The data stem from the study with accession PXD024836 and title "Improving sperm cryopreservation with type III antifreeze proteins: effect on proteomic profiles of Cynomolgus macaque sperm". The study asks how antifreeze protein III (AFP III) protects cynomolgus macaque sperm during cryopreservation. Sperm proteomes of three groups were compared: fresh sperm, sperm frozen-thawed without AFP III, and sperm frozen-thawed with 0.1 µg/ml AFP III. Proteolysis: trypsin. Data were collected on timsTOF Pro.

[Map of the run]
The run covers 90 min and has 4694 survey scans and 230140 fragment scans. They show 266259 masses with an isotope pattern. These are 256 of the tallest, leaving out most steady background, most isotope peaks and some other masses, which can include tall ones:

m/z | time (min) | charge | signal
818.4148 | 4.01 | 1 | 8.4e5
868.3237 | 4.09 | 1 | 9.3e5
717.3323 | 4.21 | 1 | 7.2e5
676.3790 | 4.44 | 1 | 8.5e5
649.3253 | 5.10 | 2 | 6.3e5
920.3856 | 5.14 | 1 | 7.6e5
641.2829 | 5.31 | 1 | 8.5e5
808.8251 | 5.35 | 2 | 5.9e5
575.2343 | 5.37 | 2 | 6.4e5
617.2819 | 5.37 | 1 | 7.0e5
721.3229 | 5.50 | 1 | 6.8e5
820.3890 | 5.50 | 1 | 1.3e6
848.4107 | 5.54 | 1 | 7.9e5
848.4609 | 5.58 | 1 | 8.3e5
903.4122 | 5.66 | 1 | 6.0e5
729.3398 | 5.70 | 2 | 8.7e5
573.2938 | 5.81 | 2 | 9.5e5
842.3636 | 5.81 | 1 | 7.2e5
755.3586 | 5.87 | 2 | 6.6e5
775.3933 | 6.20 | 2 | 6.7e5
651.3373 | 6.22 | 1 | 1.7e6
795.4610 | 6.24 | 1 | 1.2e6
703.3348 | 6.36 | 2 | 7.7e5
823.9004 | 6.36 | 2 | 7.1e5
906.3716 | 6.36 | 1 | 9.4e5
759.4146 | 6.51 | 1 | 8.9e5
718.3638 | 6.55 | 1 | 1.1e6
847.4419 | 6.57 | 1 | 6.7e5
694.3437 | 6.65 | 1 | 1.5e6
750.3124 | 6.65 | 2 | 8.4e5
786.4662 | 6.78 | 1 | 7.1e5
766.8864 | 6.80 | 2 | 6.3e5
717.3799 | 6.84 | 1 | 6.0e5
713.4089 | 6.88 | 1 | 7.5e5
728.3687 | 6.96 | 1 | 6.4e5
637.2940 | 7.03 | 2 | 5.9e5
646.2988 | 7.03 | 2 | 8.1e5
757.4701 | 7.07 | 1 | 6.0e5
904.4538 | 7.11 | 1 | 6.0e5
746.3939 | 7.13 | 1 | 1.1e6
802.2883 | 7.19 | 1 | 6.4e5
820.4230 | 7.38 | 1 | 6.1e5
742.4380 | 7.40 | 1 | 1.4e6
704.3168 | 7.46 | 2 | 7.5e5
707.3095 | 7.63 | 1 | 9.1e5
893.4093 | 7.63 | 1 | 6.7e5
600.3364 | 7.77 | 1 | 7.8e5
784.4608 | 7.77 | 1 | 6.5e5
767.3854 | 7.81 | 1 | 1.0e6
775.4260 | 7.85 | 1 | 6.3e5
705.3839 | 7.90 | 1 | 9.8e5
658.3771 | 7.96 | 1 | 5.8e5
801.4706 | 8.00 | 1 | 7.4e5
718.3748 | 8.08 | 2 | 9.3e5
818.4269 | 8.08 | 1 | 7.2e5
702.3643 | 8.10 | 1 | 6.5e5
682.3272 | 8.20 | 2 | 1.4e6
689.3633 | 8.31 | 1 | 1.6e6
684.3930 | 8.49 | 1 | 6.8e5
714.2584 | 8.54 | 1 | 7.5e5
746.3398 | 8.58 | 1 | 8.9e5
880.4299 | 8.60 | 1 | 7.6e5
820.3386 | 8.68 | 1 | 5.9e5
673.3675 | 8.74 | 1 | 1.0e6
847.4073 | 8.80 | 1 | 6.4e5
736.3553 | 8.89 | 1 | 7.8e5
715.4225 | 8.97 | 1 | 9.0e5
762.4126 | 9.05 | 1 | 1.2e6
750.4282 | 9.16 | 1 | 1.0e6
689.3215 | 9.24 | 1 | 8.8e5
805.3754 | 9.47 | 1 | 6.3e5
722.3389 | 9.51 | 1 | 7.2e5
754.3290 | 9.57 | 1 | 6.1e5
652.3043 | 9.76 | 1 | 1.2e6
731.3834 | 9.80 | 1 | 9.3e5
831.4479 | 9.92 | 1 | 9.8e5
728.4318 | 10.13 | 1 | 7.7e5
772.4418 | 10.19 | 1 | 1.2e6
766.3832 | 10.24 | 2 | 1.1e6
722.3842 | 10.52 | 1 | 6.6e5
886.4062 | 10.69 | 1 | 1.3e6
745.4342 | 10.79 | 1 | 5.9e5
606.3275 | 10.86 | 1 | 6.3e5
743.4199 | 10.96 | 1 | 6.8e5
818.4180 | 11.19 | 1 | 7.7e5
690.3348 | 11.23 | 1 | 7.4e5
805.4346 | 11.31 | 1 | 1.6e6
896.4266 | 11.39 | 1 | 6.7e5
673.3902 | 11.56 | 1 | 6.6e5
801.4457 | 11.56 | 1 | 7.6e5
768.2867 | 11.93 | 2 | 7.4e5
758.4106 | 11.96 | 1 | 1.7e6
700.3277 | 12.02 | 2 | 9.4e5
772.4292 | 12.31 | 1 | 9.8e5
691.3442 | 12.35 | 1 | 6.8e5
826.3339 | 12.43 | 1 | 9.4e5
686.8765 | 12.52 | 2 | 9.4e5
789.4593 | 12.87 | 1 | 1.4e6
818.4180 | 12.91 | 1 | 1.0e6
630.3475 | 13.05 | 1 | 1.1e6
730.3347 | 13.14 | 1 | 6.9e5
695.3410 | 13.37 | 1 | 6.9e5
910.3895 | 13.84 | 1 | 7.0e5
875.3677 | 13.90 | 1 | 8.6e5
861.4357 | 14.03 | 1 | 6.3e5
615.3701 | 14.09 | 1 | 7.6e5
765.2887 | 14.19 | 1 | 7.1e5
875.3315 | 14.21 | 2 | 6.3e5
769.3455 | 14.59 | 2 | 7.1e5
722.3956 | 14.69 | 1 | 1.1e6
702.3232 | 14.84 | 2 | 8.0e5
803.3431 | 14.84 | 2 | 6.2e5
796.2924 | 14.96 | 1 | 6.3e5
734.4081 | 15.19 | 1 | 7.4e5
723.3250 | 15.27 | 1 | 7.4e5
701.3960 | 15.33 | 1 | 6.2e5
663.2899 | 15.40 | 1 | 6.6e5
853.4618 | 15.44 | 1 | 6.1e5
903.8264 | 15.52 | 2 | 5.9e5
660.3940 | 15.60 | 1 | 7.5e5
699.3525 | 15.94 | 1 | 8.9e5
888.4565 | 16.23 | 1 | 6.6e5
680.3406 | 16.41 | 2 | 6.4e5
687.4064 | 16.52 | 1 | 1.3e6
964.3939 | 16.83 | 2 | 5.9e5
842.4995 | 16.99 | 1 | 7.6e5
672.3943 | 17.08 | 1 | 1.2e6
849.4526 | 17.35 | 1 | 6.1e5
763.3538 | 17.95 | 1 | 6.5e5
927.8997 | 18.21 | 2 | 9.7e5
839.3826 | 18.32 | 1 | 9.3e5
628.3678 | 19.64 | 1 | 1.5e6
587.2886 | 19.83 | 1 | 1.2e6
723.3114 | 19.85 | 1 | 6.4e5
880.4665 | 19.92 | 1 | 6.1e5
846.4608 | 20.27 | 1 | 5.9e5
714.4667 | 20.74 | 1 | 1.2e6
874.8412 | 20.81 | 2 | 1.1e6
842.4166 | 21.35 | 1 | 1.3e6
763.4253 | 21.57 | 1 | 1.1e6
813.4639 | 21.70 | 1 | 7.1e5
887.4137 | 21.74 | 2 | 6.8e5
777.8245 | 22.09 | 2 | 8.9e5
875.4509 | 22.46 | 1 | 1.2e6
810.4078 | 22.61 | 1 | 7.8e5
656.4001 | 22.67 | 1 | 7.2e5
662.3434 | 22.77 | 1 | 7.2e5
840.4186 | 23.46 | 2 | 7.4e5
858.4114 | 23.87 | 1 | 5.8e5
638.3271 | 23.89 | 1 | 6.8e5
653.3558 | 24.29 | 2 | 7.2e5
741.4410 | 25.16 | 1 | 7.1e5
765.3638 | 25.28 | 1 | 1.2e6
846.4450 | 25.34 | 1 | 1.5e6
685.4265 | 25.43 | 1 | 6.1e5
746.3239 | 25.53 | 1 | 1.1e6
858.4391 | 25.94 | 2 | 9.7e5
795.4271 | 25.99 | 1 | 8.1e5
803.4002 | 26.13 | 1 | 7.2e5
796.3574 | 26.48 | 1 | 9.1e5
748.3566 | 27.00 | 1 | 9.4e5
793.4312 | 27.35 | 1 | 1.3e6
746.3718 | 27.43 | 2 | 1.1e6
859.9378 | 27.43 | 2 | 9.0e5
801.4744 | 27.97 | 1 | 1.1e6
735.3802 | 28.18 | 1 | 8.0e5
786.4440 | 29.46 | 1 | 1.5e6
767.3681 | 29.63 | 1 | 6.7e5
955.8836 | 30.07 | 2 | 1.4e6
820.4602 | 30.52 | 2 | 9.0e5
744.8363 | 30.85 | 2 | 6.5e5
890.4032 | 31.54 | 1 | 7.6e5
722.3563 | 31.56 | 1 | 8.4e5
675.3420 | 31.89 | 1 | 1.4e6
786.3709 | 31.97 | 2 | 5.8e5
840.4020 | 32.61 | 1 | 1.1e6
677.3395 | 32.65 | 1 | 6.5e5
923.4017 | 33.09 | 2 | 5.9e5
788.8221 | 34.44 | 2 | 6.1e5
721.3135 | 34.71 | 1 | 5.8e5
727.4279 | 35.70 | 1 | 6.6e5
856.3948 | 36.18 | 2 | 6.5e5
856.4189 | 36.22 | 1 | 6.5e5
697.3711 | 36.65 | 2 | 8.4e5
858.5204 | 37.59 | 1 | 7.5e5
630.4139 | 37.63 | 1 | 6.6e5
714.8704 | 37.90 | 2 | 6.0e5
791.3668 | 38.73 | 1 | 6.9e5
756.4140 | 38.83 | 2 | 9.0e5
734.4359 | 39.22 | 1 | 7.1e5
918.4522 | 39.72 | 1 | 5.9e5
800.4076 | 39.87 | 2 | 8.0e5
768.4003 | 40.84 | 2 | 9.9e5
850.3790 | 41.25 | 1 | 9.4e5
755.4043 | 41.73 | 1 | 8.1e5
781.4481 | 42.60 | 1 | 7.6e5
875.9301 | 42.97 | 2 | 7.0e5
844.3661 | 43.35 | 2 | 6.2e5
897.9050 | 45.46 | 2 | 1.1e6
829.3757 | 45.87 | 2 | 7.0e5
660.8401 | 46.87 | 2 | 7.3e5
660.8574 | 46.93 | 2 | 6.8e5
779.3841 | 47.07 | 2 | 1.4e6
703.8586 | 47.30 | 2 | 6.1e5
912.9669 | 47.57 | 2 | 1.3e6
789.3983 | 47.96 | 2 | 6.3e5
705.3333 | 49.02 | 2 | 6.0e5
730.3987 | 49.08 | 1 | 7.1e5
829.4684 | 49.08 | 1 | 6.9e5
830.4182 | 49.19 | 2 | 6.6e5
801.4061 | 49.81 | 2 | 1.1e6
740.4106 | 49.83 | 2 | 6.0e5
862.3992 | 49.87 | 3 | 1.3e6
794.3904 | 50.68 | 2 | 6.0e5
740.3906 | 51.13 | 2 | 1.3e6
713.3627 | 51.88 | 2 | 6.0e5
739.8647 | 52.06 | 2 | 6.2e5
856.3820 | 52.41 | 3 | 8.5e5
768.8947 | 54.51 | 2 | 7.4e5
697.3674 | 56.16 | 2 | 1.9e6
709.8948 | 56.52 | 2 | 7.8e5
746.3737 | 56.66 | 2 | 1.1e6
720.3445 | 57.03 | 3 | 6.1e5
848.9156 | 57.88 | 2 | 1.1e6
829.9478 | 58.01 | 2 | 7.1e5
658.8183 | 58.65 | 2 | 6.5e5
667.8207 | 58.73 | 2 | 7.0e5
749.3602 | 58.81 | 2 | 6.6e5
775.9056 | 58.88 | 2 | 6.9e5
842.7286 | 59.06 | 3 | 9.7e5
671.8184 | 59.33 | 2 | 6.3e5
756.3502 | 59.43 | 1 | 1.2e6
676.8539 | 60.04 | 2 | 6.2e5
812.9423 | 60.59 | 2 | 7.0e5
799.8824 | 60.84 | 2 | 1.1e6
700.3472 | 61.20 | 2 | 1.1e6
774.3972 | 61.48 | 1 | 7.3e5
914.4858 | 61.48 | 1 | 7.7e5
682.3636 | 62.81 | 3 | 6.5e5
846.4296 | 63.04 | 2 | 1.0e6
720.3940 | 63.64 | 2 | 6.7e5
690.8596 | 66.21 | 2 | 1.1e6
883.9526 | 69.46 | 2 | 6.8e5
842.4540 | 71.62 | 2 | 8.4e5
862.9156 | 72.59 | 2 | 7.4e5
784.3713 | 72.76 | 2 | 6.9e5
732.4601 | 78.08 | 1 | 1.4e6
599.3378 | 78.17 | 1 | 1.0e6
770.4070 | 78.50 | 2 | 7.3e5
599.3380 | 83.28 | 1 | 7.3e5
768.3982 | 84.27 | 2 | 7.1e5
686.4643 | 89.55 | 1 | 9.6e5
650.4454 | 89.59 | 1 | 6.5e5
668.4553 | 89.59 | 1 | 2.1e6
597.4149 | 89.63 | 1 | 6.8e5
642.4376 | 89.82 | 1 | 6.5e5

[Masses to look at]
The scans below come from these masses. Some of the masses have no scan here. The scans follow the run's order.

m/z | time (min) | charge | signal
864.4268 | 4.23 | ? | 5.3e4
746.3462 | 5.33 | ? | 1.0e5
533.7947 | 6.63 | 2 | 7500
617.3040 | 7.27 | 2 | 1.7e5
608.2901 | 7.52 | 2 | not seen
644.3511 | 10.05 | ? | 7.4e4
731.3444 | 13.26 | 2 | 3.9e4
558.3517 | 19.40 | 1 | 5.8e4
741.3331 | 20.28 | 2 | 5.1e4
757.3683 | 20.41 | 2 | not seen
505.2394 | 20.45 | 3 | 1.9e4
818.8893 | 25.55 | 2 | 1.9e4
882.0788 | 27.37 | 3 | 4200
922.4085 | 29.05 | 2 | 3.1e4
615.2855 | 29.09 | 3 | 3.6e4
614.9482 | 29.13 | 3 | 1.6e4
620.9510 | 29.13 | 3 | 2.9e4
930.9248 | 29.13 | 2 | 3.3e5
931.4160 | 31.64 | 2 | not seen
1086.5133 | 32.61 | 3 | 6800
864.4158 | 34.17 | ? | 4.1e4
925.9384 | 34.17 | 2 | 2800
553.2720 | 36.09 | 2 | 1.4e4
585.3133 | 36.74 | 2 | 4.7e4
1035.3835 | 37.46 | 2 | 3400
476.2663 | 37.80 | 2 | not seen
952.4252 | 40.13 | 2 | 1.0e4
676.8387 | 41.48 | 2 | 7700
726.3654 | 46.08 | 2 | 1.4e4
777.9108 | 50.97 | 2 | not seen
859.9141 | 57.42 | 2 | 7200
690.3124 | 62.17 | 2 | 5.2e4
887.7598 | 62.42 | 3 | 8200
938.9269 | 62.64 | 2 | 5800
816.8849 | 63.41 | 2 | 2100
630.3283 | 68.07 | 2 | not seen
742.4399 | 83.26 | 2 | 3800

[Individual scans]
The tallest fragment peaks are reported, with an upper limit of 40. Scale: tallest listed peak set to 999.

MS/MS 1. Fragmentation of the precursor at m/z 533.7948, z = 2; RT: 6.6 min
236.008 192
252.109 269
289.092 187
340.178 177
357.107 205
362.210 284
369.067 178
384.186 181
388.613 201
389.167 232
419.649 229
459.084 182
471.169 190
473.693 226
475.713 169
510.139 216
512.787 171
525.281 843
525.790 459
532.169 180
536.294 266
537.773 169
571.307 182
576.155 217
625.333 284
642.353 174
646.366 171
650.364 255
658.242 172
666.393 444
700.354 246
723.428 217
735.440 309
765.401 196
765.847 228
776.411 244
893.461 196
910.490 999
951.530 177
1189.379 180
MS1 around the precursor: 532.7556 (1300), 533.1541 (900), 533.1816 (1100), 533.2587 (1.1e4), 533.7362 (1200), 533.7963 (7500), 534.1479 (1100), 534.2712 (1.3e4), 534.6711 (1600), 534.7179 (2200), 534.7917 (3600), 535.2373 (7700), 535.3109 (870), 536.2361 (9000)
Peak annotations: y6 (700.354) | y8 (910.490) | b6 (666.393) | y3-NH3 (384.186) | y8-NH3 (893.461) | precursor-NH3^2 (525.281)
Top hit: RPLEVAPER
Confidence: low, 45%

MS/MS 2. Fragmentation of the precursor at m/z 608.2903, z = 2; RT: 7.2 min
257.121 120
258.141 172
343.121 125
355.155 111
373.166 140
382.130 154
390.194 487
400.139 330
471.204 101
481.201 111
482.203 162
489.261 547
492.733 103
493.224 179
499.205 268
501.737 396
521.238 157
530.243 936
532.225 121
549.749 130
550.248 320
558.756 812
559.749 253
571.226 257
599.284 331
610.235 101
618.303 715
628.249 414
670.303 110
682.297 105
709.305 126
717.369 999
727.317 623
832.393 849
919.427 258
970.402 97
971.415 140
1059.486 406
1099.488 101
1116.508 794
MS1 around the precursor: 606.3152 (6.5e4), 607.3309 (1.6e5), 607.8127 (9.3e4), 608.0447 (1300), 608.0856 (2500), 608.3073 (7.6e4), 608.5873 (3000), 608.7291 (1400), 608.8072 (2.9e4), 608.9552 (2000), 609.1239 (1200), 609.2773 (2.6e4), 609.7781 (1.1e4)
Peak annotations: y3 (390.194) | y4 (489.261) | y5 (618.303) | y6 (717.369) | y7 (832.393) | y8 (919.427) | y9^2 (501.737) | y10 (1059.486) | y10^2 (530.243) | y11 (1116.508) | y11^2 (558.756) | b6 (499.205) | b8 (727.317) | y2-H2O (258.141) | y3-NH3 (373.166) | y9-H2O^2 (492.733) | y9-NH3^2 (493.224) | y10-H2O^2 (521.238) | y11-NH3 (1099.488) | y11-H2O^2 (549.749) | y11-NH3^2 (550.248) | b6-H2O (481.201) | b8-H2O (709.305) | precursor-H2O^2 (599.284) | int GT[Dehydrated]SD (343.121)
Top hit: VGGT[Dehydrated]SDVEVNEK
Confidence: fairly high, 85%

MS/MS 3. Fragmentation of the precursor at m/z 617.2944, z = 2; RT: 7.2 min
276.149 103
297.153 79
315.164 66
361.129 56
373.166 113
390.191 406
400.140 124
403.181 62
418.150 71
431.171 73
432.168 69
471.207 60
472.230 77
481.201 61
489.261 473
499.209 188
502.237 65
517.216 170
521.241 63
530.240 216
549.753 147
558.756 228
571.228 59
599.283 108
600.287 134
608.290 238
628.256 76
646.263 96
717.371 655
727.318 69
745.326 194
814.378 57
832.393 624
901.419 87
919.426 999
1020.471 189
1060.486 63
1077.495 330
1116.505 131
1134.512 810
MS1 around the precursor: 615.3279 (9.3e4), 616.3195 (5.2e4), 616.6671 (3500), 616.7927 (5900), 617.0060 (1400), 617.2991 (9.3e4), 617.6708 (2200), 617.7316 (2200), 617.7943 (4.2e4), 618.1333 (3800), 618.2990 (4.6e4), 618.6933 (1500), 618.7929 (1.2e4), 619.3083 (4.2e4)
Relative to scan 2, this peptide measures about 18.01 Da heavier. Shared peaks include scan 2's y3, y4, y6, y7 and y8. Moved by the same mass: that scan's b6 to 517.216, b8 to 745.326, y10 to 1077.495, y11 to 1134.512.
Peak annotations: y2 (276.149) | y3 (390.191) | y4 (489.261) | y6 (717.371) | y7 (832.393) | y8 (919.426) | y9 (1020.471) | y10 (1077.495) | y11 (1134.512) | b4 (315.164) | b6 (517.216) | b8 (745.326) | y3-NH3 (373.166) | y4-NH3 (472.230) | y5-H2O (600.287) | y7-H2O (814.378) | y8-H2O (901.419) | y10-H2O^2 (530.240) | y11-H2O (1116.505) | y11-H2O^2 (558.756) | b4-H2O (297.153) | b6-H2O (499.209) | b8-H2O (727.318) | precursor-H2O^2 (608.290) | int GTSD (361.129) | int SDVE (431.171)
Top hit: VGGTSDVEVNEK
Confidence: high, 99%

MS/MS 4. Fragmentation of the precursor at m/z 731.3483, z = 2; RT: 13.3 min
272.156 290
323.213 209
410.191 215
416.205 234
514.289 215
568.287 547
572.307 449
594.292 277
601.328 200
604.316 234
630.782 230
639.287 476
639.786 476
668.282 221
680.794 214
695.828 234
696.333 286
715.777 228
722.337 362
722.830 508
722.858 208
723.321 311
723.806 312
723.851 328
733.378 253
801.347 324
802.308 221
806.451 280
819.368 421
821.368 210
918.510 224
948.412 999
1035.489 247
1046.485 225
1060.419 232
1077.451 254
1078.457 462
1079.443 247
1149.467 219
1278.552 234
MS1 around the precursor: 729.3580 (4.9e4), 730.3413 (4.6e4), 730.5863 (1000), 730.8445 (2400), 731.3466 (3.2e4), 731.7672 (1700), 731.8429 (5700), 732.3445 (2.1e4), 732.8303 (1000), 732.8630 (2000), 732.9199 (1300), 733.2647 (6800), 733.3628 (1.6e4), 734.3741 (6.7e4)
Peak annotations: y4 (416.205) | y5 (572.307) | y7 (819.368) | y7^2 (410.191) | y8 (948.412) | y9 (1077.451) | y11^2 (639.287) | y12^2 (695.828) | b3 (272.156) | b9 (1046.485) | y9-NH3 (1060.419) | precursor-H2O^2 (722.337) | precursor-NH3^2 (722.830) | y11^2+i (639.786) | y12^2+i (696.333)
Top hit: ALSIEESC[Carbamidomethyl]RPGDK
Confidence: high, 99%

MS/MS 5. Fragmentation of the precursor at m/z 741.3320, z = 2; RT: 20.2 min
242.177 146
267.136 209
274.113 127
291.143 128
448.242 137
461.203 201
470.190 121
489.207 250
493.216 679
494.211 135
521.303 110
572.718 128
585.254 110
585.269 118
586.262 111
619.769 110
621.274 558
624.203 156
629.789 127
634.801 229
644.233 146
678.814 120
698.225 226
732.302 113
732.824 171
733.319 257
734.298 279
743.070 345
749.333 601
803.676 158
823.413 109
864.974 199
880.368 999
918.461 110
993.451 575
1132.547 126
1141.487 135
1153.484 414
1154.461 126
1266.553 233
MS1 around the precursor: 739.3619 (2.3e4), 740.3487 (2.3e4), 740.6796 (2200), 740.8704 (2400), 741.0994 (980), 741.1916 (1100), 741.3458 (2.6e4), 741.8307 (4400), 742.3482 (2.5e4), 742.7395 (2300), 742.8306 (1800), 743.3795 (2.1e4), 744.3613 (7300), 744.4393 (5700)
Peak annotations: y4 (493.216) | y5 (621.274) | y6 (749.333) | y7 (880.368) | y8 (993.451) | y9 (1153.484) | y10 (1266.553) | b4 (489.207) | y6-NH3 (732.302) | b5-NH3 (585.269) | precursor-NH3^2 (732.824) | precursor-NH3^2+i (733.319)
Top hit: NTIC[Carbamidomethyl]LMQQGTC[Carbamidomethyl]R
Confidence: high, 99%

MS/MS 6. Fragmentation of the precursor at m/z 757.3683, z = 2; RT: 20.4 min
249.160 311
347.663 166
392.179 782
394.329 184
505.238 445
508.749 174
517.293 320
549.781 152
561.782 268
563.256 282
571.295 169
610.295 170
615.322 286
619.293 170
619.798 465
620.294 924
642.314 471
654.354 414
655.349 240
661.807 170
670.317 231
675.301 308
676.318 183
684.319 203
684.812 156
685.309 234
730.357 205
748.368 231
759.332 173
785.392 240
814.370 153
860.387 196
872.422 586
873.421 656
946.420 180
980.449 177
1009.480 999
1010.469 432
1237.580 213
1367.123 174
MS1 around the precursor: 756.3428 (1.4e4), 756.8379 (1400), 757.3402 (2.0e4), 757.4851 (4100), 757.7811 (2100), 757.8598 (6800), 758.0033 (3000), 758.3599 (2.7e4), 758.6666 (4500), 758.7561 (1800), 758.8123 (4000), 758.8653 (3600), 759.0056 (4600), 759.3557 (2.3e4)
Peak annotations: y4 (517.293) | y5 (654.354) | y6 (785.392) | y7 (872.422) | y8 (1009.480) | y8^2 (505.238) | y9^2 (561.782) | y10 (1237.580) | y10^2 (619.293) | b3 (392.179) | b5 (642.314) | b7 (860.387) | b9^2 (563.256) | b10^2 (619.798) | b11^2 (684.319) | y10-H2O^2 (610.295) | a2 (249.160) | precursor-H2O^2 (748.368) | y7+i (873.421)
Top hit: YLDIHSMHQLEK
Confidence: high, 99%

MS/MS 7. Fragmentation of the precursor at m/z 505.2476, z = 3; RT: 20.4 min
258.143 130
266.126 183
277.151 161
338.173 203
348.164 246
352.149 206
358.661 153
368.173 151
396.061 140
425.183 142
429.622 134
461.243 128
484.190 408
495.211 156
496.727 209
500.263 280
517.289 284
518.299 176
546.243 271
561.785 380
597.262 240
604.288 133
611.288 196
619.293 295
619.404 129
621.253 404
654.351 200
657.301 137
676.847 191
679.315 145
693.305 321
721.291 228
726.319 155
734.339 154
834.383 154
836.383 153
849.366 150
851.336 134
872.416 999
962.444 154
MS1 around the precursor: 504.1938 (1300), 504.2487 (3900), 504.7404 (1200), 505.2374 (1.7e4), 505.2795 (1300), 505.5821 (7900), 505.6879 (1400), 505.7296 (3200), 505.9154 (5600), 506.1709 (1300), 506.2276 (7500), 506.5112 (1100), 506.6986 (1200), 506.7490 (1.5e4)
The same neutral mass as scan 6, at another charge and at about the same time. Recurring here: scan 6's y4, y5, y7, y9^2 and y10^2.
Peak annotations: y4 (517.289) | y5 (654.351) | y7 (872.416) | y9^2 (561.785) | y10^2 (619.293) | b2 (277.151) | y2-H2O (258.143) | y4-NH3 (500.263) | y8-NH3^2 (496.727) | b10-NH3^2 (611.288) | int SMHQ (484.190)
Top hit: YLDIHSMHQLEK
Confidence: fairly high, 90%

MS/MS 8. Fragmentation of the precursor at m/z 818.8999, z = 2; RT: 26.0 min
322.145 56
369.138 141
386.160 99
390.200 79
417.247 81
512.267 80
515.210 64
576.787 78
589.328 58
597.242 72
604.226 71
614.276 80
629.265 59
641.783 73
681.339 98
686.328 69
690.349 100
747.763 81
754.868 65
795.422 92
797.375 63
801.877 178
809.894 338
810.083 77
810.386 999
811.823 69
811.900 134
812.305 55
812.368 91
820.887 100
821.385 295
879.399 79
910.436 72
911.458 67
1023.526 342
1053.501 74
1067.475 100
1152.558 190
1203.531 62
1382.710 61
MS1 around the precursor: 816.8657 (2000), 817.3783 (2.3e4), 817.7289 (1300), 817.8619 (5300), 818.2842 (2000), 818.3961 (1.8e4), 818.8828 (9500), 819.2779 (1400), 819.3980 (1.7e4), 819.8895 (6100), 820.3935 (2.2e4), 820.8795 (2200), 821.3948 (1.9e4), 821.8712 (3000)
Peak annotations: y6 (795.422) | y7 (910.436) | y8 (1023.526) | y8^2 (512.267) | y9 (1152.558) | y9^2 (576.787) | y11^2 (690.349) | y12^2 (754.868) | b3 (386.160) | b5 (614.276) | y11-H2O^2 (681.339) | b3-NH3 (369.138) | b5-NH3 (597.242) | b9-NH3 (1067.475) | b10-H2O (1203.531) | precursor-H2O^2 (809.894) | precursor-NH3^2 (810.386)
Top hit: QEQVELDQNHLQR
Confidence: high, 99%

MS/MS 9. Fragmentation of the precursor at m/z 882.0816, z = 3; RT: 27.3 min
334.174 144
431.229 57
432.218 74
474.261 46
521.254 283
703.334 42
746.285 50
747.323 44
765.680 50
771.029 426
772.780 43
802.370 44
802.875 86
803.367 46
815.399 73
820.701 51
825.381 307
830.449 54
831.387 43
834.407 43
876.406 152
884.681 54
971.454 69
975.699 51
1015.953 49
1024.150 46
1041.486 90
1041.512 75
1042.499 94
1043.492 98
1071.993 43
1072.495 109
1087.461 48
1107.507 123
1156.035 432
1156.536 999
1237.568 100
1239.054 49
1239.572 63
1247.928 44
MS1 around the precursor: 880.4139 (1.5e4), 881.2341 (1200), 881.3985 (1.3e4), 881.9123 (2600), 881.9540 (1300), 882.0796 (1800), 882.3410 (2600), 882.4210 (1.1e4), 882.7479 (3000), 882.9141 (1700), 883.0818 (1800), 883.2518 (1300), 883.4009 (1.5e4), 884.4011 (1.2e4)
Peak annotations: y6 (815.399) | y8 (1041.512) | y8^2 (521.254) | y15^2 (971.454) | y17^2 (1071.993) | y19^2 (1156.035) | y19^3 (771.029) | y20^2 (1237.568) | y20^3 (825.381) | b3 (334.174) | b4 (431.229) | b7 (703.334) | b8 (831.387) | b14^2 (802.370) | b18^2 (1043.492) | b19^2 (1107.507) | precursor-NH3^3 (876.406) | b14^2+i (802.875) | y17^2+i (1072.495) | y19^2+i (1156.536)
Top hit: GIYPASNQLDRDC[Carbamidomethyl]LPEQQQQQR
Confidence: fairly high, 90%

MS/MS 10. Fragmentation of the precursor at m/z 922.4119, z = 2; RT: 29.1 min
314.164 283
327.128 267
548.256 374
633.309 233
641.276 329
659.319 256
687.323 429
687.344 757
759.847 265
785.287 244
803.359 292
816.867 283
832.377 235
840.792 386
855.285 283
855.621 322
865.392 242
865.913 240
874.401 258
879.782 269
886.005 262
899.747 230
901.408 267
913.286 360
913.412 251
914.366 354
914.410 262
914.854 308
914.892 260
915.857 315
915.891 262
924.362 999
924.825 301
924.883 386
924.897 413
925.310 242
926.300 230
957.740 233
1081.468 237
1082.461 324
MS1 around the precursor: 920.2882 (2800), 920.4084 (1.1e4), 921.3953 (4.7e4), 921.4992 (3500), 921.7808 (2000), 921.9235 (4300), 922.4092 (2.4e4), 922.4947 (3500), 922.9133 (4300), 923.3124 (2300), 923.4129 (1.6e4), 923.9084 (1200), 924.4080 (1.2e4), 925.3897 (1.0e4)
Peak annotations: y5 (687.344) | y13^2 (759.847) | b6 (641.276) | b9 (914.366) | precursor-H2O^2 (913.412)
Top hit: DLN[Ammonia-loss]SDIGTDKDPEQWK
Confidence: very low, 30%

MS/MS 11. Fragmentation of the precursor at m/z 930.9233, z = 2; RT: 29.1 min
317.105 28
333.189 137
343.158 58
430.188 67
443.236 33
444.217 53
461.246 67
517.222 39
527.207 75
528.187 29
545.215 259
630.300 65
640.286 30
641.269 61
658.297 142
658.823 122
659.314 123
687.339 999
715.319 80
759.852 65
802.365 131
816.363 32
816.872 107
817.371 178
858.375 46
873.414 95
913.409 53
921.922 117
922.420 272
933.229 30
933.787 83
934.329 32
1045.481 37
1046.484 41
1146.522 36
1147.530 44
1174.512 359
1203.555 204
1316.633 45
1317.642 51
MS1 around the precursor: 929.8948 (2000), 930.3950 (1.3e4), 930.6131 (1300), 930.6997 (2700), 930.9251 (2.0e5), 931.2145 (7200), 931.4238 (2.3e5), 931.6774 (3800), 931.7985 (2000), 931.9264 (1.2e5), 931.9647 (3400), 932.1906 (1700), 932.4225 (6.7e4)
Peak annotations: y2 (333.189) | y3 (461.246) | y5 (687.339) | y6 (802.365) | y8 (1045.481) | y9 (1146.522) | y10 (1203.555) | y11 (1316.633) | y11^2 (658.823) | y13^2 (759.852) | y14^2 (816.872) | y15^2 (873.414) | b3 (343.158) | b4 (430.188) | b5 (545.215) | b6 (658.297) | b7 (715.319) | b8 (816.363) | b11 (1174.512) | y3-H2O (443.236) | y3-NH3 (444.217) | b5-H2O (527.207) | b5-NH3 (528.187) | b6-H2O (640.286) | b6-NH3 (641.269) | a5 (517.222) | a6 (630.300) | precursor-H2O^2 (921.922) | precursor-NH3^2 (922.420) | int NSD (317.105) | y14^2+i (817.371) | y8+i (1046.484) | y9+i (1147.530) | y11+i (1317.642)
Top hit: DLNSDIGTDKDPEQWK
Confidence: high, 99%

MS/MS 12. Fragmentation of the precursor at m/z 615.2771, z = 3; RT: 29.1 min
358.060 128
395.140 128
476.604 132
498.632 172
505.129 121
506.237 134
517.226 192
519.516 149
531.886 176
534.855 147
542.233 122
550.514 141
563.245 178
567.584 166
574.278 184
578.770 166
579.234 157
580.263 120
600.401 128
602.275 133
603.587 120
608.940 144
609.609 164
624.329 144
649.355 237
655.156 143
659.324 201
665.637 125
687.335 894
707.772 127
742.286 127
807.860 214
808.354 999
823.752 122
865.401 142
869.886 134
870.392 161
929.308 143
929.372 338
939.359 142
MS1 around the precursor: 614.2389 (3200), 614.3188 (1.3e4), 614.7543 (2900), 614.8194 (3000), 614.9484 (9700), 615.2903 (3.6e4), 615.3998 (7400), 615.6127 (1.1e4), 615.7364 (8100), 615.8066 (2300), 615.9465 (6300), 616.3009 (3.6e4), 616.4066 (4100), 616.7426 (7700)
Peak annotations: y5 (687.335) | y10^2 (602.275) | y14^2 (808.354) | precursor-NH3^3 (609.609)
Top hit: DLN[Ammonia-loss]SDIGTDKDPEQWK
Confidence: very low, 30%

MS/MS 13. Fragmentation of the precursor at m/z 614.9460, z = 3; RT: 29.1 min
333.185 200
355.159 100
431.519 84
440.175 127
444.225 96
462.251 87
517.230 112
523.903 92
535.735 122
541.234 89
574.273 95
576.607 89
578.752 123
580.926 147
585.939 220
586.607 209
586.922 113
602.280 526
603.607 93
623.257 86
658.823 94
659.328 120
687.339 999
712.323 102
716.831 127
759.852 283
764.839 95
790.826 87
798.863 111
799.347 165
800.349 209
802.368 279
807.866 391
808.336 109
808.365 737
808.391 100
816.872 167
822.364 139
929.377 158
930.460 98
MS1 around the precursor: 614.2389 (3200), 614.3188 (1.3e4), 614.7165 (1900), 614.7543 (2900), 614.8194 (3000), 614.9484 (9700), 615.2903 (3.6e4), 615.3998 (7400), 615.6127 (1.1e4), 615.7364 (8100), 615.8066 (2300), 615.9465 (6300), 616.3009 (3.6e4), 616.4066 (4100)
Peak annotations: y2 (333.185) | y5 (687.339) | y6 (802.368) | y7 (930.460) | y10^2 (602.280) | y11^2 (658.823) | y13^2 (759.852) | y14^2 (816.872) | b11^2 (578.752) | y3-NH3 (444.225) | y14-H2O^2 (807.866) | y14-NH3^2 (808.365) | b6-NH3 (623.257) | int PEQ (355.159) | int PEQW (541.234) | y11^2+i (659.328)
Top hit: D[Dehydrated]LNSDIGTDKDPEQWK
Confidence: very low, 30%

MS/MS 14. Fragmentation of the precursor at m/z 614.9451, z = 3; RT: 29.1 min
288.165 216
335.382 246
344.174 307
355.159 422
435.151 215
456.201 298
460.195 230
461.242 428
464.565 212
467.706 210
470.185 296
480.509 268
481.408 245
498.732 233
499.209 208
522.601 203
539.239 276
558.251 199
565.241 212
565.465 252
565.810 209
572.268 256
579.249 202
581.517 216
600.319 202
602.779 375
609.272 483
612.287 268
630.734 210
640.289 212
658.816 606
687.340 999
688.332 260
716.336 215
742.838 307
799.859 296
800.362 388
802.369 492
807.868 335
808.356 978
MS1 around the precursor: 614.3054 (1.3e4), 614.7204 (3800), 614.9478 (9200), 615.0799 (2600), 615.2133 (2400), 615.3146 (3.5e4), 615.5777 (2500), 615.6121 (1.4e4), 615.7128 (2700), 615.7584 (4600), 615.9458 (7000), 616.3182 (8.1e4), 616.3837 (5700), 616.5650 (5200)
Peak annotations: y3 (461.242) | y5 (687.340) | y5^2 (344.174) | y6 (802.369) | y11^2 (658.816) | y12^2 (716.336) | y14^2 (807.868) | b6 (640.289) | precursor-NH3^3 (609.272) | int PEQ (355.159) | int DPEQ (470.185)
Top hit: DLNS[Dehydrated]DIGTDKDPEQWK
Confidence: very low, 30%

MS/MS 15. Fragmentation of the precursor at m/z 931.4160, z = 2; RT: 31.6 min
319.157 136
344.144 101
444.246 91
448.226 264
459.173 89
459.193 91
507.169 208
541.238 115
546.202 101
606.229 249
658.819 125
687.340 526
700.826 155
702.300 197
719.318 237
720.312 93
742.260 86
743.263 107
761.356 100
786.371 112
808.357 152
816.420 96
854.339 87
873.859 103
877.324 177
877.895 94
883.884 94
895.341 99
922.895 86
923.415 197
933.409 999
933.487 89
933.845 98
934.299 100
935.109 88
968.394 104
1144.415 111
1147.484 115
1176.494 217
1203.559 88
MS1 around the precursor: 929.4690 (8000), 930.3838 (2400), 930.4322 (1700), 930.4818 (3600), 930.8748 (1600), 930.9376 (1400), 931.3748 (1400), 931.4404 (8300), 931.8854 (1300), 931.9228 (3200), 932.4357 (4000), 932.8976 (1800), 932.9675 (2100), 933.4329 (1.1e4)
Against scan 11, this peptide measures about 0.99 Da heavier. The peaks in common include scan 11's y5, y10 and y11^2. Moved by the same mass: scan 11's b3 to 344.144, b5 to 546.202.
Peak annotations: y5 (687.340) | y10 (1203.559) | y11^2 (658.819) | b3 (344.144) | b5 (546.202) | y14-H2O^2 (808.357)
Top hit: DLN[Deamidated]SDIGTDKDPEQWK
Confidence: medium, 70%

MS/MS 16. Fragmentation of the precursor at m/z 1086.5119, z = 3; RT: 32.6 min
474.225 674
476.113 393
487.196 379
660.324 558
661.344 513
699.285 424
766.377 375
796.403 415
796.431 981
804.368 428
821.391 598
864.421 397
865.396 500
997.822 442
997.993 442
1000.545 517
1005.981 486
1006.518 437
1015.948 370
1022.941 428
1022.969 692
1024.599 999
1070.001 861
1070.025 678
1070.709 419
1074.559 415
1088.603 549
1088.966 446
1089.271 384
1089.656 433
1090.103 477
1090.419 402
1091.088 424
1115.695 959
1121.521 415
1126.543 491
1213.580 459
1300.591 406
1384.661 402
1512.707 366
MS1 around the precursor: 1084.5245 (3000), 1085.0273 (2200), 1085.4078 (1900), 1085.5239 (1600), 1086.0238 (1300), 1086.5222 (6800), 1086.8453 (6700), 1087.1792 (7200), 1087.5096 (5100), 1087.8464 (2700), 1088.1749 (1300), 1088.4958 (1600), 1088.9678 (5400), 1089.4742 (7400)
Peak annotations: y4 (474.225) | y6 (660.324) | y8 (804.368) | y20^2 (1022.969) | b7 (796.431) | b15 (1512.707) | b17^2 (864.421) | b20^2 (1005.981) | b21^2 (1070.025) | b22^2 (1126.543)
Top hit: RPSVQIDSGSSVPSDQSPSVQIDSGSSVPSDR
Confidence: fairly high, 90%

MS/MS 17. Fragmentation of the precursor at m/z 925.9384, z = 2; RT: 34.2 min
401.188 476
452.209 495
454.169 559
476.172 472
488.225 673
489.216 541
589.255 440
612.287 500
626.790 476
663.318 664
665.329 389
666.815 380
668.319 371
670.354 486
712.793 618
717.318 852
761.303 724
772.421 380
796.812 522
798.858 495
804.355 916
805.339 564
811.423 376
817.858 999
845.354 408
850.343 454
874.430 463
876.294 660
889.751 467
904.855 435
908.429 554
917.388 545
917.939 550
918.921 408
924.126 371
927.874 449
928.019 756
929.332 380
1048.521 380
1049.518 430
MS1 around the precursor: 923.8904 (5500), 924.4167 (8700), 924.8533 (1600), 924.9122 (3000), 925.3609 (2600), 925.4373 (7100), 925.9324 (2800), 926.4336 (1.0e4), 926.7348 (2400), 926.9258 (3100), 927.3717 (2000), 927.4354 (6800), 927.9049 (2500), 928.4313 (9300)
Peak annotations: y7 (663.318) | b4 (488.225) | b5 (589.255) | b6 (717.318) | b7 (804.355)
Top hit: DIQMTQSPSSLSASVGDK
Confidence: fairly high, 90%

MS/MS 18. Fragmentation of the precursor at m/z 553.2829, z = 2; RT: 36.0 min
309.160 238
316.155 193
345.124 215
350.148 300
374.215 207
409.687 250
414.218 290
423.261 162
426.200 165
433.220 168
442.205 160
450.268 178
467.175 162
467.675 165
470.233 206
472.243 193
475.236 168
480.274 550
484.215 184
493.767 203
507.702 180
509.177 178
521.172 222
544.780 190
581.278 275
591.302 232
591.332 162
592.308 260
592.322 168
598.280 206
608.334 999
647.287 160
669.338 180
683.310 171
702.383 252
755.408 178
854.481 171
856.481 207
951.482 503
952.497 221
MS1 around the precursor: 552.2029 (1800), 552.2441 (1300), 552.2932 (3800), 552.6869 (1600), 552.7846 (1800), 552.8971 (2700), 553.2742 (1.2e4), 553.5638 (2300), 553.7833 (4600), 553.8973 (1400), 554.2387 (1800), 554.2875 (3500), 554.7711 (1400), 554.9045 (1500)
Peak annotations: y3 (423.261) | y4 (480.274) | y5 (608.334) | y6 (755.408) | y7 (854.481) | y8 (951.482) | b7 (683.310) | y5-NH3 (591.302) | precursor-NH3^2 (544.780)
Top hit: GPN[Ammonia-loss]VFQGYLK
Confidence: medium, 75%

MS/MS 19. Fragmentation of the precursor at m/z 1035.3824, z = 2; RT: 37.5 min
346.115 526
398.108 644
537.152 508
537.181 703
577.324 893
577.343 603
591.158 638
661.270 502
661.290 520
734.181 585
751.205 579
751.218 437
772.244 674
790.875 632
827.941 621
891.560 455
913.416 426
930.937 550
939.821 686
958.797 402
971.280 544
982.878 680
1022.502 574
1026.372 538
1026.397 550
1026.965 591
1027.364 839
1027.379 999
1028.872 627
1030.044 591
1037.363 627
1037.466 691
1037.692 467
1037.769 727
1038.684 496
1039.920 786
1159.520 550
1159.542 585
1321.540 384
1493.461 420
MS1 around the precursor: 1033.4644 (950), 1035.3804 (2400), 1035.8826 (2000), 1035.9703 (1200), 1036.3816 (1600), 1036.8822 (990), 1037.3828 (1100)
Peak annotations: y5 (577.324) | y10 (1159.542) | b6 (751.218) | b12 (1493.461) | b6-NH3 (734.181) | b16-NH3^2 (939.821) | precursor-H2O^2 (1026.397)
Top hit: C[Carbamidomethyl]AN[Ammonia-loss]C[Carbamidomethyl]FDC[Carbamidomethyl]PGC[Carbamidomethyl]MHTLSTR
Confidence: very low, 30%

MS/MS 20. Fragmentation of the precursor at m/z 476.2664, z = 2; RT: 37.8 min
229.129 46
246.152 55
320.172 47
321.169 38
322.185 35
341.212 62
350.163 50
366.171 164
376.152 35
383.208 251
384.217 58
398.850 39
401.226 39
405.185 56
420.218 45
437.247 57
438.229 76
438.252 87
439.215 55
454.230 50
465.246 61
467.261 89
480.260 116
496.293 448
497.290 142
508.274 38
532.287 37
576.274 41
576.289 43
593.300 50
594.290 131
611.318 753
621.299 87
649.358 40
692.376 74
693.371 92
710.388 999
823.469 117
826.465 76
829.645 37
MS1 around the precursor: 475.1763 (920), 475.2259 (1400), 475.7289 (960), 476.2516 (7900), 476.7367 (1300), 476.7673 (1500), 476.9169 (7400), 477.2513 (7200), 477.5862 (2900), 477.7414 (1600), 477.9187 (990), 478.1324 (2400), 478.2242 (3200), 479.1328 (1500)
Peak annotations: y2 (246.152) | y3 (383.208) | y4 (496.293) | y5 (611.318) | y6 (710.388) | y7 (823.469) | b3 (341.212) | y2-NH3 (229.129) | y5-H2O (593.300) | y5-NH3 (594.290) | y6-H2O (692.376) | b4-H2O (438.229) | b4-NH3 (439.215) | precursor-H2O^2 (467.261) | int LHA (322.185) | int DLH (366.171)
Top hit: QLVDLHAR
Confidence: high, 99%

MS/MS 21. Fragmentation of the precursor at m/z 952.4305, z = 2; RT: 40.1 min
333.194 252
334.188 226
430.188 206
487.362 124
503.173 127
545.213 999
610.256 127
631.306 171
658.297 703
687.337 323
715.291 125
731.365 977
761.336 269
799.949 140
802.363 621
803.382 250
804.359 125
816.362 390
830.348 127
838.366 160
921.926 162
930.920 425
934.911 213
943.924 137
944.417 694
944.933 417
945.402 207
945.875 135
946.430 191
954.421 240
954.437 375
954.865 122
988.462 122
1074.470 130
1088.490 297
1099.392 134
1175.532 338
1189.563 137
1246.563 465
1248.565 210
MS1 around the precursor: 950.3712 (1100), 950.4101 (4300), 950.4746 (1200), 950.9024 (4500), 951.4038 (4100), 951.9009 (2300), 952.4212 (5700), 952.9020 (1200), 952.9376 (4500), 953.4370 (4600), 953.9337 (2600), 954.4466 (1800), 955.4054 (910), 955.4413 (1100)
Against scan 11, the neutral mass is about 43.01 Da heavier. Recurring here: that scan's b4, b5, b6, b8, y2, y5 and y6. Moved by the same mass, divided by the ion's charge: scan 11's y8 to 1088.490, y10 to 1246.563, y14^2 to 838.366.
Peak annotations: y2 (333.194) | y5 (687.337) | y6 (802.363) | y8 (1088.490) | y10 (1246.563) | y14^2 (838.366) | b4 (430.188) | b5 (545.213) | b6 (658.297) | b8 (816.362) | precursor-NH3^2 (943.924)
Top hit: DLNSDIGTDK[Carbamyl]DPEQWK
Confidence: fairly high, 90%

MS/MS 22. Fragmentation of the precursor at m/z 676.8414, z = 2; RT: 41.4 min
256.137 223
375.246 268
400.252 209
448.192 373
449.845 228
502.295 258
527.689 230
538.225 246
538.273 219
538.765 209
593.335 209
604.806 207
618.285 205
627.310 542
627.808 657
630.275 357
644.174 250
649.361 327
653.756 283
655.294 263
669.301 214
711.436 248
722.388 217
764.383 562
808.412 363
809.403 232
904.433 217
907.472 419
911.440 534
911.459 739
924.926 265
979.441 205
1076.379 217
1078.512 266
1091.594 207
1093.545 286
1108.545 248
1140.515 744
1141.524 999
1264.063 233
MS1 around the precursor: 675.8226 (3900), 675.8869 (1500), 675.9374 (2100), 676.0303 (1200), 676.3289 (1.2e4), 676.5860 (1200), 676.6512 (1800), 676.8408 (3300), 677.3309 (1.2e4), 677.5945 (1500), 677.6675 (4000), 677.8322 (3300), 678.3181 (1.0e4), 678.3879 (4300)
Peak annotations: y4 (502.295) | y5 (649.361) | y6 (764.383) | y7 (911.459) | y9 (1140.515) | y10^2 (627.310) | b8 (979.441) | b9 (1078.512) | int FDFQ (538.225) | y10^2+i (627.808) | y9+i (1141.524)
Top hit: VLN[Deamidated]NFDFQVQK
Confidence: low, 50%
Runners-up: VLNN[Deamidated]FDFQVQK [low, 50%]

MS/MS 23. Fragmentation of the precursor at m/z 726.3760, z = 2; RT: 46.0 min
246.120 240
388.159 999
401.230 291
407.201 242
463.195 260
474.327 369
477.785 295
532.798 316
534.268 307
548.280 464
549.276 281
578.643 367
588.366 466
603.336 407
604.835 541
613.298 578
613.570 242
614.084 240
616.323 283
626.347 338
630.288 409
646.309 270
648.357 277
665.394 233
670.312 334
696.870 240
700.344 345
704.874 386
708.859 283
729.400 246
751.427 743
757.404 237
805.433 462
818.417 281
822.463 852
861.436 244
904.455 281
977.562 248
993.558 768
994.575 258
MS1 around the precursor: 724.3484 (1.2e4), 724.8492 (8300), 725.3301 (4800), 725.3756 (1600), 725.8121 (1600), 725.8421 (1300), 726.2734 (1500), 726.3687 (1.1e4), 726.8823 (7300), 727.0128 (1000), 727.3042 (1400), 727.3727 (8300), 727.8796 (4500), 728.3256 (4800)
Peak annotations: y4 (474.327) | y5 (588.366) | y6 (751.427) | y7 (822.463) | y8 (993.558) | y9^2 (532.798) | b3 (388.159) | b5 (630.288) | y7-NH3 (805.433)
Top hit: NSWAK[Carbamyl]AYNTLIK
Confidence: fairly high, 90%

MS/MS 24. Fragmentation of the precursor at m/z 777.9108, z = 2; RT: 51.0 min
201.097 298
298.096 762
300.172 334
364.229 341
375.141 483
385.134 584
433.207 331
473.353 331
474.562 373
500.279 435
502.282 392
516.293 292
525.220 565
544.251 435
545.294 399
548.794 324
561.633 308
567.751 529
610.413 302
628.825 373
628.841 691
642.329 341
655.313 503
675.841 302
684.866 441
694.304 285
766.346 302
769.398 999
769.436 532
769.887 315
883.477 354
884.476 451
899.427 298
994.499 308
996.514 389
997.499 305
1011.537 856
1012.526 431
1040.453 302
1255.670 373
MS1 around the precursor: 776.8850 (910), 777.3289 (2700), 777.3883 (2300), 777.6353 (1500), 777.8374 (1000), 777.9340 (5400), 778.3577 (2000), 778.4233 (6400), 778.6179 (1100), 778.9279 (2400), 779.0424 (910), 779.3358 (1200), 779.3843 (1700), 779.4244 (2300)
Peak annotations: y6 (769.436) | y7 (883.477) | y8 (1011.537) | y10 (1255.670) | y11^2 (684.866) | b2 (300.172) | y8-NH3 (994.499) | precursor-NH3^2 (769.398) | int NC[Carbamidomethyl]HL (525.220)
Top hit: WLMLQNC[Carbamidomethyl]HLLVK
Confidence: medium, 75%

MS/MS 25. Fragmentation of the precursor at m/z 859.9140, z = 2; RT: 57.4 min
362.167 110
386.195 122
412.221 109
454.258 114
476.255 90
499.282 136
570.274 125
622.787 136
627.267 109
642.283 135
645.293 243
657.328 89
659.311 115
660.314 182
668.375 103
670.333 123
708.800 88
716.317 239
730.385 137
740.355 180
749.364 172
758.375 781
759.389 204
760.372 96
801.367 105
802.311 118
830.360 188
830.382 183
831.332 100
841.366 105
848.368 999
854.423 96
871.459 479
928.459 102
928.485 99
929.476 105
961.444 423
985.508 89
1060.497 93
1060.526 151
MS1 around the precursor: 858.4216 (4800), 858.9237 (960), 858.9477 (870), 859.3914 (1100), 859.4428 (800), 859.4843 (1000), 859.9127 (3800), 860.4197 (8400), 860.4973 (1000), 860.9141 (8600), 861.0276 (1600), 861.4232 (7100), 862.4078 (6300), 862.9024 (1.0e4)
Peak annotations: y4 (362.167) | y10 (848.368) | y11 (961.444) | y12 (1060.526) | b4 (386.195) | b5 (499.282) | b6 (659.311) | b7 (758.375) | b8 (871.459) | b9 (928.485) | b10 (985.508) | y8-H2O (716.317) | y10-H2O (830.360) | y10-NH3 (831.332) | b6-NH3 (642.283) | b7-H2O (740.355) | b8-NH3 (854.423) | a7 (730.385)
Top hit: GITNLC[Carbamidomethyl]VIGGDGSLTGAN
Confidence: fairly high, 90%

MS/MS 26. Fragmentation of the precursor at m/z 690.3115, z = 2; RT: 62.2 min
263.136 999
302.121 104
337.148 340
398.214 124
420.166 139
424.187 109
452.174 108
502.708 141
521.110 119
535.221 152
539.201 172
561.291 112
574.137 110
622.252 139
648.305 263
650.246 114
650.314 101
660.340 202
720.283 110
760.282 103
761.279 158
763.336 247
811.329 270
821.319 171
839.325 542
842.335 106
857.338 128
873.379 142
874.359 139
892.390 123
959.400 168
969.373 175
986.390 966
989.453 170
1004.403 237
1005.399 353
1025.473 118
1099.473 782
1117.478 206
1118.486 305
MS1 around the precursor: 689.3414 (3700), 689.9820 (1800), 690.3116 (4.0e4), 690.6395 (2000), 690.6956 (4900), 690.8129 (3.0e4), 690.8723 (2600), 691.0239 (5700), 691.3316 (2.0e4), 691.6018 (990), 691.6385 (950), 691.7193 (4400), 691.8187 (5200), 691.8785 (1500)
Peak annotations: y2 (263.136) | y5 (660.340) | y8 (1025.473) | b6 (720.283) | b7 (857.338) | b8 (1004.403) | b8^2 (502.708) | b9 (1117.478) | b3-H2O (337.148) | b4-H2O (452.174) | b5-H2O (539.201) | b7-H2O (839.325) | b7-H2O^2 (420.166) | b8-H2O (986.390) | b9-H2O (1099.473) | int HFL (398.214)
Top hit: EPQDSYHFLPF
Confidence: high, 99%

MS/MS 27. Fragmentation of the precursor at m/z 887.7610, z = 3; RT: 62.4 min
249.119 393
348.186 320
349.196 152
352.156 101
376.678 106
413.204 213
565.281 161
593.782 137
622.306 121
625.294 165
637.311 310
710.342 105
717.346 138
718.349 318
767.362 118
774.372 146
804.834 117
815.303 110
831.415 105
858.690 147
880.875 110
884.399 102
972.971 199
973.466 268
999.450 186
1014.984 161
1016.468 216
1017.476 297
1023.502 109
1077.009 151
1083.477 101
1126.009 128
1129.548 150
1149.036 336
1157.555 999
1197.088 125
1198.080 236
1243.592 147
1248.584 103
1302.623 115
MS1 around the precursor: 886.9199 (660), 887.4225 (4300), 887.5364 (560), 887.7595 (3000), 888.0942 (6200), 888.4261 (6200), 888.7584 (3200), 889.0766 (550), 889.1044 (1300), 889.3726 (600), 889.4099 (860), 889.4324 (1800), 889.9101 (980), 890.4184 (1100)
Peak annotations: y6 (637.311) | y7 (774.372) | y9 (1016.468) | y10 (1129.548) | y10^2 (565.281) | y11 (1243.592) | y11^2 (622.306) | y15^2 (831.415) | y18^2 (972.971) | y22^2 (1157.555) | b2 (249.119) | b3 (348.186) | b7 (717.346) | b12 (1248.584) | b23^2 (1197.088) | y3-H2O (352.156) | y9-NH3 (999.450) | y22-NH3^2 (1149.036) | y23-H2O^2 (1198.080) | y18^2+i (973.466)
Top hit: TFVPGSQPGEFTLGNIQNHPGLTSY
Confidence: fairly high, 90%

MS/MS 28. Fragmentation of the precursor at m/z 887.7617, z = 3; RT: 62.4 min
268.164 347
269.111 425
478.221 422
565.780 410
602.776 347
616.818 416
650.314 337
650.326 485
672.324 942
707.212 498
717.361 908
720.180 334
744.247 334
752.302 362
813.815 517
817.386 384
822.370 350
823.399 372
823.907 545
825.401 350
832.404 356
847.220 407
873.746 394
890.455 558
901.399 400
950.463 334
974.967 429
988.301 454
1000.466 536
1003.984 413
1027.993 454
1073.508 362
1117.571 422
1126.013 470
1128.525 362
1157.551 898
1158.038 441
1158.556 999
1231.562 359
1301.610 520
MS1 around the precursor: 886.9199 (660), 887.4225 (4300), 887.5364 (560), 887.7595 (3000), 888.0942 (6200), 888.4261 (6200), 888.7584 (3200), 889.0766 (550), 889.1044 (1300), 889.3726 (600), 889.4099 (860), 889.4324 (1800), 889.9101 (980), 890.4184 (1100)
Peak annotations: y2 (269.111) | y22^2 (1157.551) | b7 (717.361) | b10 (1000.466) | y19-H2O^2 (1027.993) | b12-NH3 (1231.562) | b19-H2O^2 (1003.984) | int PGL (268.164)
Top hit: TFVPGSQPGEFTLGNIQNHPGLTSY
Confidence: low, 40%

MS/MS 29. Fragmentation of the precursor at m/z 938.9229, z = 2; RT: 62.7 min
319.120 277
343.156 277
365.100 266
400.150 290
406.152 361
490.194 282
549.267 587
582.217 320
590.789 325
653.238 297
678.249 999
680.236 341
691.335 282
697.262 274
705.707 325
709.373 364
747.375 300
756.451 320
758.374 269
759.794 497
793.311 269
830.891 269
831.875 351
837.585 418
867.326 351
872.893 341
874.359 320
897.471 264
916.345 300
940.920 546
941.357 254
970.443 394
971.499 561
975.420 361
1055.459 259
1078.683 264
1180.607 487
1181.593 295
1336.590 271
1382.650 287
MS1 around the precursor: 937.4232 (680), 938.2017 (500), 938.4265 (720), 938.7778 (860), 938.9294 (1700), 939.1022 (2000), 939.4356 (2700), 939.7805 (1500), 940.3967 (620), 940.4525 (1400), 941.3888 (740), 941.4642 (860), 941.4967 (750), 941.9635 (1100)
Peak annotations: y11 (1181.593) | y13 (1382.650) | y15^2 (830.891) | b5 (582.217) | b7 (793.311) | b6-H2O (678.249)
Top hit: SEFMSNPIFEFSGADAK
Confidence: fairly high, 90%

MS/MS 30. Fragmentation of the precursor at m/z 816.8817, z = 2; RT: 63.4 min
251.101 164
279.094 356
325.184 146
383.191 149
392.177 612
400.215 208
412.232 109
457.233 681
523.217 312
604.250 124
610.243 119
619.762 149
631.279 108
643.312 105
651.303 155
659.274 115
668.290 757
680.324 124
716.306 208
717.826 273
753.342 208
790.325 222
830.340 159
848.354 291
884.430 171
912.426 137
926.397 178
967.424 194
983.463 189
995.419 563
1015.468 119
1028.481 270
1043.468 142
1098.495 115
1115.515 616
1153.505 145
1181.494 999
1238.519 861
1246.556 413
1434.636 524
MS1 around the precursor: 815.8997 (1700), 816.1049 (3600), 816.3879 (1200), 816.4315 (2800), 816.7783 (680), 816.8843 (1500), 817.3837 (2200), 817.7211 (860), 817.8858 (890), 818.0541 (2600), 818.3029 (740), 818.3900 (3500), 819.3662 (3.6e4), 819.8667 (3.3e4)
Peak annotations: none made
Top hit: unidentified

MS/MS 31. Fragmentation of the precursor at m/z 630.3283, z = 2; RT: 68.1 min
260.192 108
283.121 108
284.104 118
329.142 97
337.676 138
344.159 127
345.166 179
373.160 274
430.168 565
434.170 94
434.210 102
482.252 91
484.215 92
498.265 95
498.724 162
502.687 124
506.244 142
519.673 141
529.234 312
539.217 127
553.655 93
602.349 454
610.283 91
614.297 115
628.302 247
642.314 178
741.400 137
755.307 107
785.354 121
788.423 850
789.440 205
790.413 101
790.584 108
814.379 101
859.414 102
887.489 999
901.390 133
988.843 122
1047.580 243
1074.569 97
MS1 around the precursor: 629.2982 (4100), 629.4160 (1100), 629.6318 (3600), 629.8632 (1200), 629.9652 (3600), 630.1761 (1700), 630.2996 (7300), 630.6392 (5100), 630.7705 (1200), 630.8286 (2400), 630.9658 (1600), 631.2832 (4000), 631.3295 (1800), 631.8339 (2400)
Peak annotations: y2 (260.192) | y5 (602.349) | y6 (788.423) | y7 (887.489) | b2 (373.160) | b6 (901.390) | a2 (345.166) | int WNE (430.168) | int VWNE (529.234)
Top hit: WWVWNEVIK
Confidence: fairly high, 90%
Runners-up: WWVWNEVLK [very low, 5%]

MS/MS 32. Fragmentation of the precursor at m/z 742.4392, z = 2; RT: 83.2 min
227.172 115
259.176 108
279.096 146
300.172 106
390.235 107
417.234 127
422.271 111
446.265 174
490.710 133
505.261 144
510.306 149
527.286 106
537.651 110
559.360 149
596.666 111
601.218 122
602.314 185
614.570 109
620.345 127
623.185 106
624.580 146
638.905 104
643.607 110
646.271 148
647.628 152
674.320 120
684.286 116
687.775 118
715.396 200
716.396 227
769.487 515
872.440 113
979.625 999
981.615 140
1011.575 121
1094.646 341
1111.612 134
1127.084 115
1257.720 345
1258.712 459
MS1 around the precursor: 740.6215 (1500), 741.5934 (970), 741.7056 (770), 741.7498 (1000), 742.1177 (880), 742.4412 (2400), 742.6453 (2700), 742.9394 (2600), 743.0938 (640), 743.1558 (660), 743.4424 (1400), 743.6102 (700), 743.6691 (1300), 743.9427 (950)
Peak annotations: y3 (446.265) | y4 (559.360) | y6 (769.487) | y8 (979.625) | y9 (1094.646) | y10 (1257.720) | b2 (227.172) | b3 (390.235) | b4 (505.261) | b5 (602.314) | b6 (715.396) | y10-H2O^2 (620.345) | int YD (279.096) | int PIIW (510.306) | y10+i (1258.712)
Top hit: ILYDPLPIIWLK
Confidence: high, 99%

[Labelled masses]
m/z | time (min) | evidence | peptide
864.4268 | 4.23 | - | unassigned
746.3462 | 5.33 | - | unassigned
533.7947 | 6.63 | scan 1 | RPLEVAPER (only a guess)
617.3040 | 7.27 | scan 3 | VGGTSDVEVNEK
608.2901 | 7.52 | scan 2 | VGGT[Dehydrated]SDVEVNEK
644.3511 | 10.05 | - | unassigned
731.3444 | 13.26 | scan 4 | ALSIEESC[Carbamidomethyl]RPGDK
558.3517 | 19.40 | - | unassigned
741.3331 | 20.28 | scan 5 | NTIC[Carbamidomethyl]LMQQGTC[Carbamidomethyl]R
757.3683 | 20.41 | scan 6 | YLDIHSMHQLEK
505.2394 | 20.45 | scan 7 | YLDIHSMHQLEK
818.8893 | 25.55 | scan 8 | QEQVELDQNHLQR
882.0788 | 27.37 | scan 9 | GIYPASNQLDRDC[Carbamidomethyl]LPEQQQQQR
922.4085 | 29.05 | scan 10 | DLN[Ammonia-loss]SDIGTDKDPEQWK (only a guess)
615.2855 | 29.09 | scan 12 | DLN[Ammonia-loss]SDIGTDKDPEQWK (only a guess)
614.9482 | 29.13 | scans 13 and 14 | DLNS[Dehydrated]DIGTDKDPEQWK (only a guess)
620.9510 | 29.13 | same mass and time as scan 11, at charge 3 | DLNSDIGTDKDPEQWK
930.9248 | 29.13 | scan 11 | DLNSDIGTDKDPEQWK
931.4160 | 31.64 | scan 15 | DLN[Deamidated]SDIGTDKDPEQWK (uncertain)
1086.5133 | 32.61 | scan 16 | RPSVQIDSGSSVPSDQSPSVQIDSGSSVPSDR
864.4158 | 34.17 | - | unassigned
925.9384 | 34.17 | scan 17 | DIQMTQSPSSLSASVGDK
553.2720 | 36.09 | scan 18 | GPN[Ammonia-loss]VFQGYLK (uncertain)
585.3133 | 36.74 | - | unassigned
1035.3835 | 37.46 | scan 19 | C[Carbamidomethyl]AN[Ammonia-loss]C[Carbamidomethyl]FDC[Carbamidomethyl]PGC[Carbamidomethyl]MHTLSTR (only a guess)
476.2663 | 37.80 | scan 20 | QLVDLHAR
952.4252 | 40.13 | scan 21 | DLNSDIGTDK[Carbamyl]DPEQWK
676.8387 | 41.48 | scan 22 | VLN[Deamidated]NFDFQVQK (site uncertain)
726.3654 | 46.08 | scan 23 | NSWAK[Carbamyl]AYNTLIK
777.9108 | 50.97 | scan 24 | WLMLQNC[Carbamidomethyl]HLLVK (uncertain)
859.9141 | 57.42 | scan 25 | GITNLC[Carbamidomethyl]VIGGDGSLTGAN
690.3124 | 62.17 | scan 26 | EPQDSYHFLPF
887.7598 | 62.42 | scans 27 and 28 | TFVPGSQPGEFTLGNIQNHPGLTSY
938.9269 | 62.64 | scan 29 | SEFMSNPIFEFSGADAK
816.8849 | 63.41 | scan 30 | unassigned
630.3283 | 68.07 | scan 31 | WWVWNEVIK
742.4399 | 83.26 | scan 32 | ILYDPLPIIWLK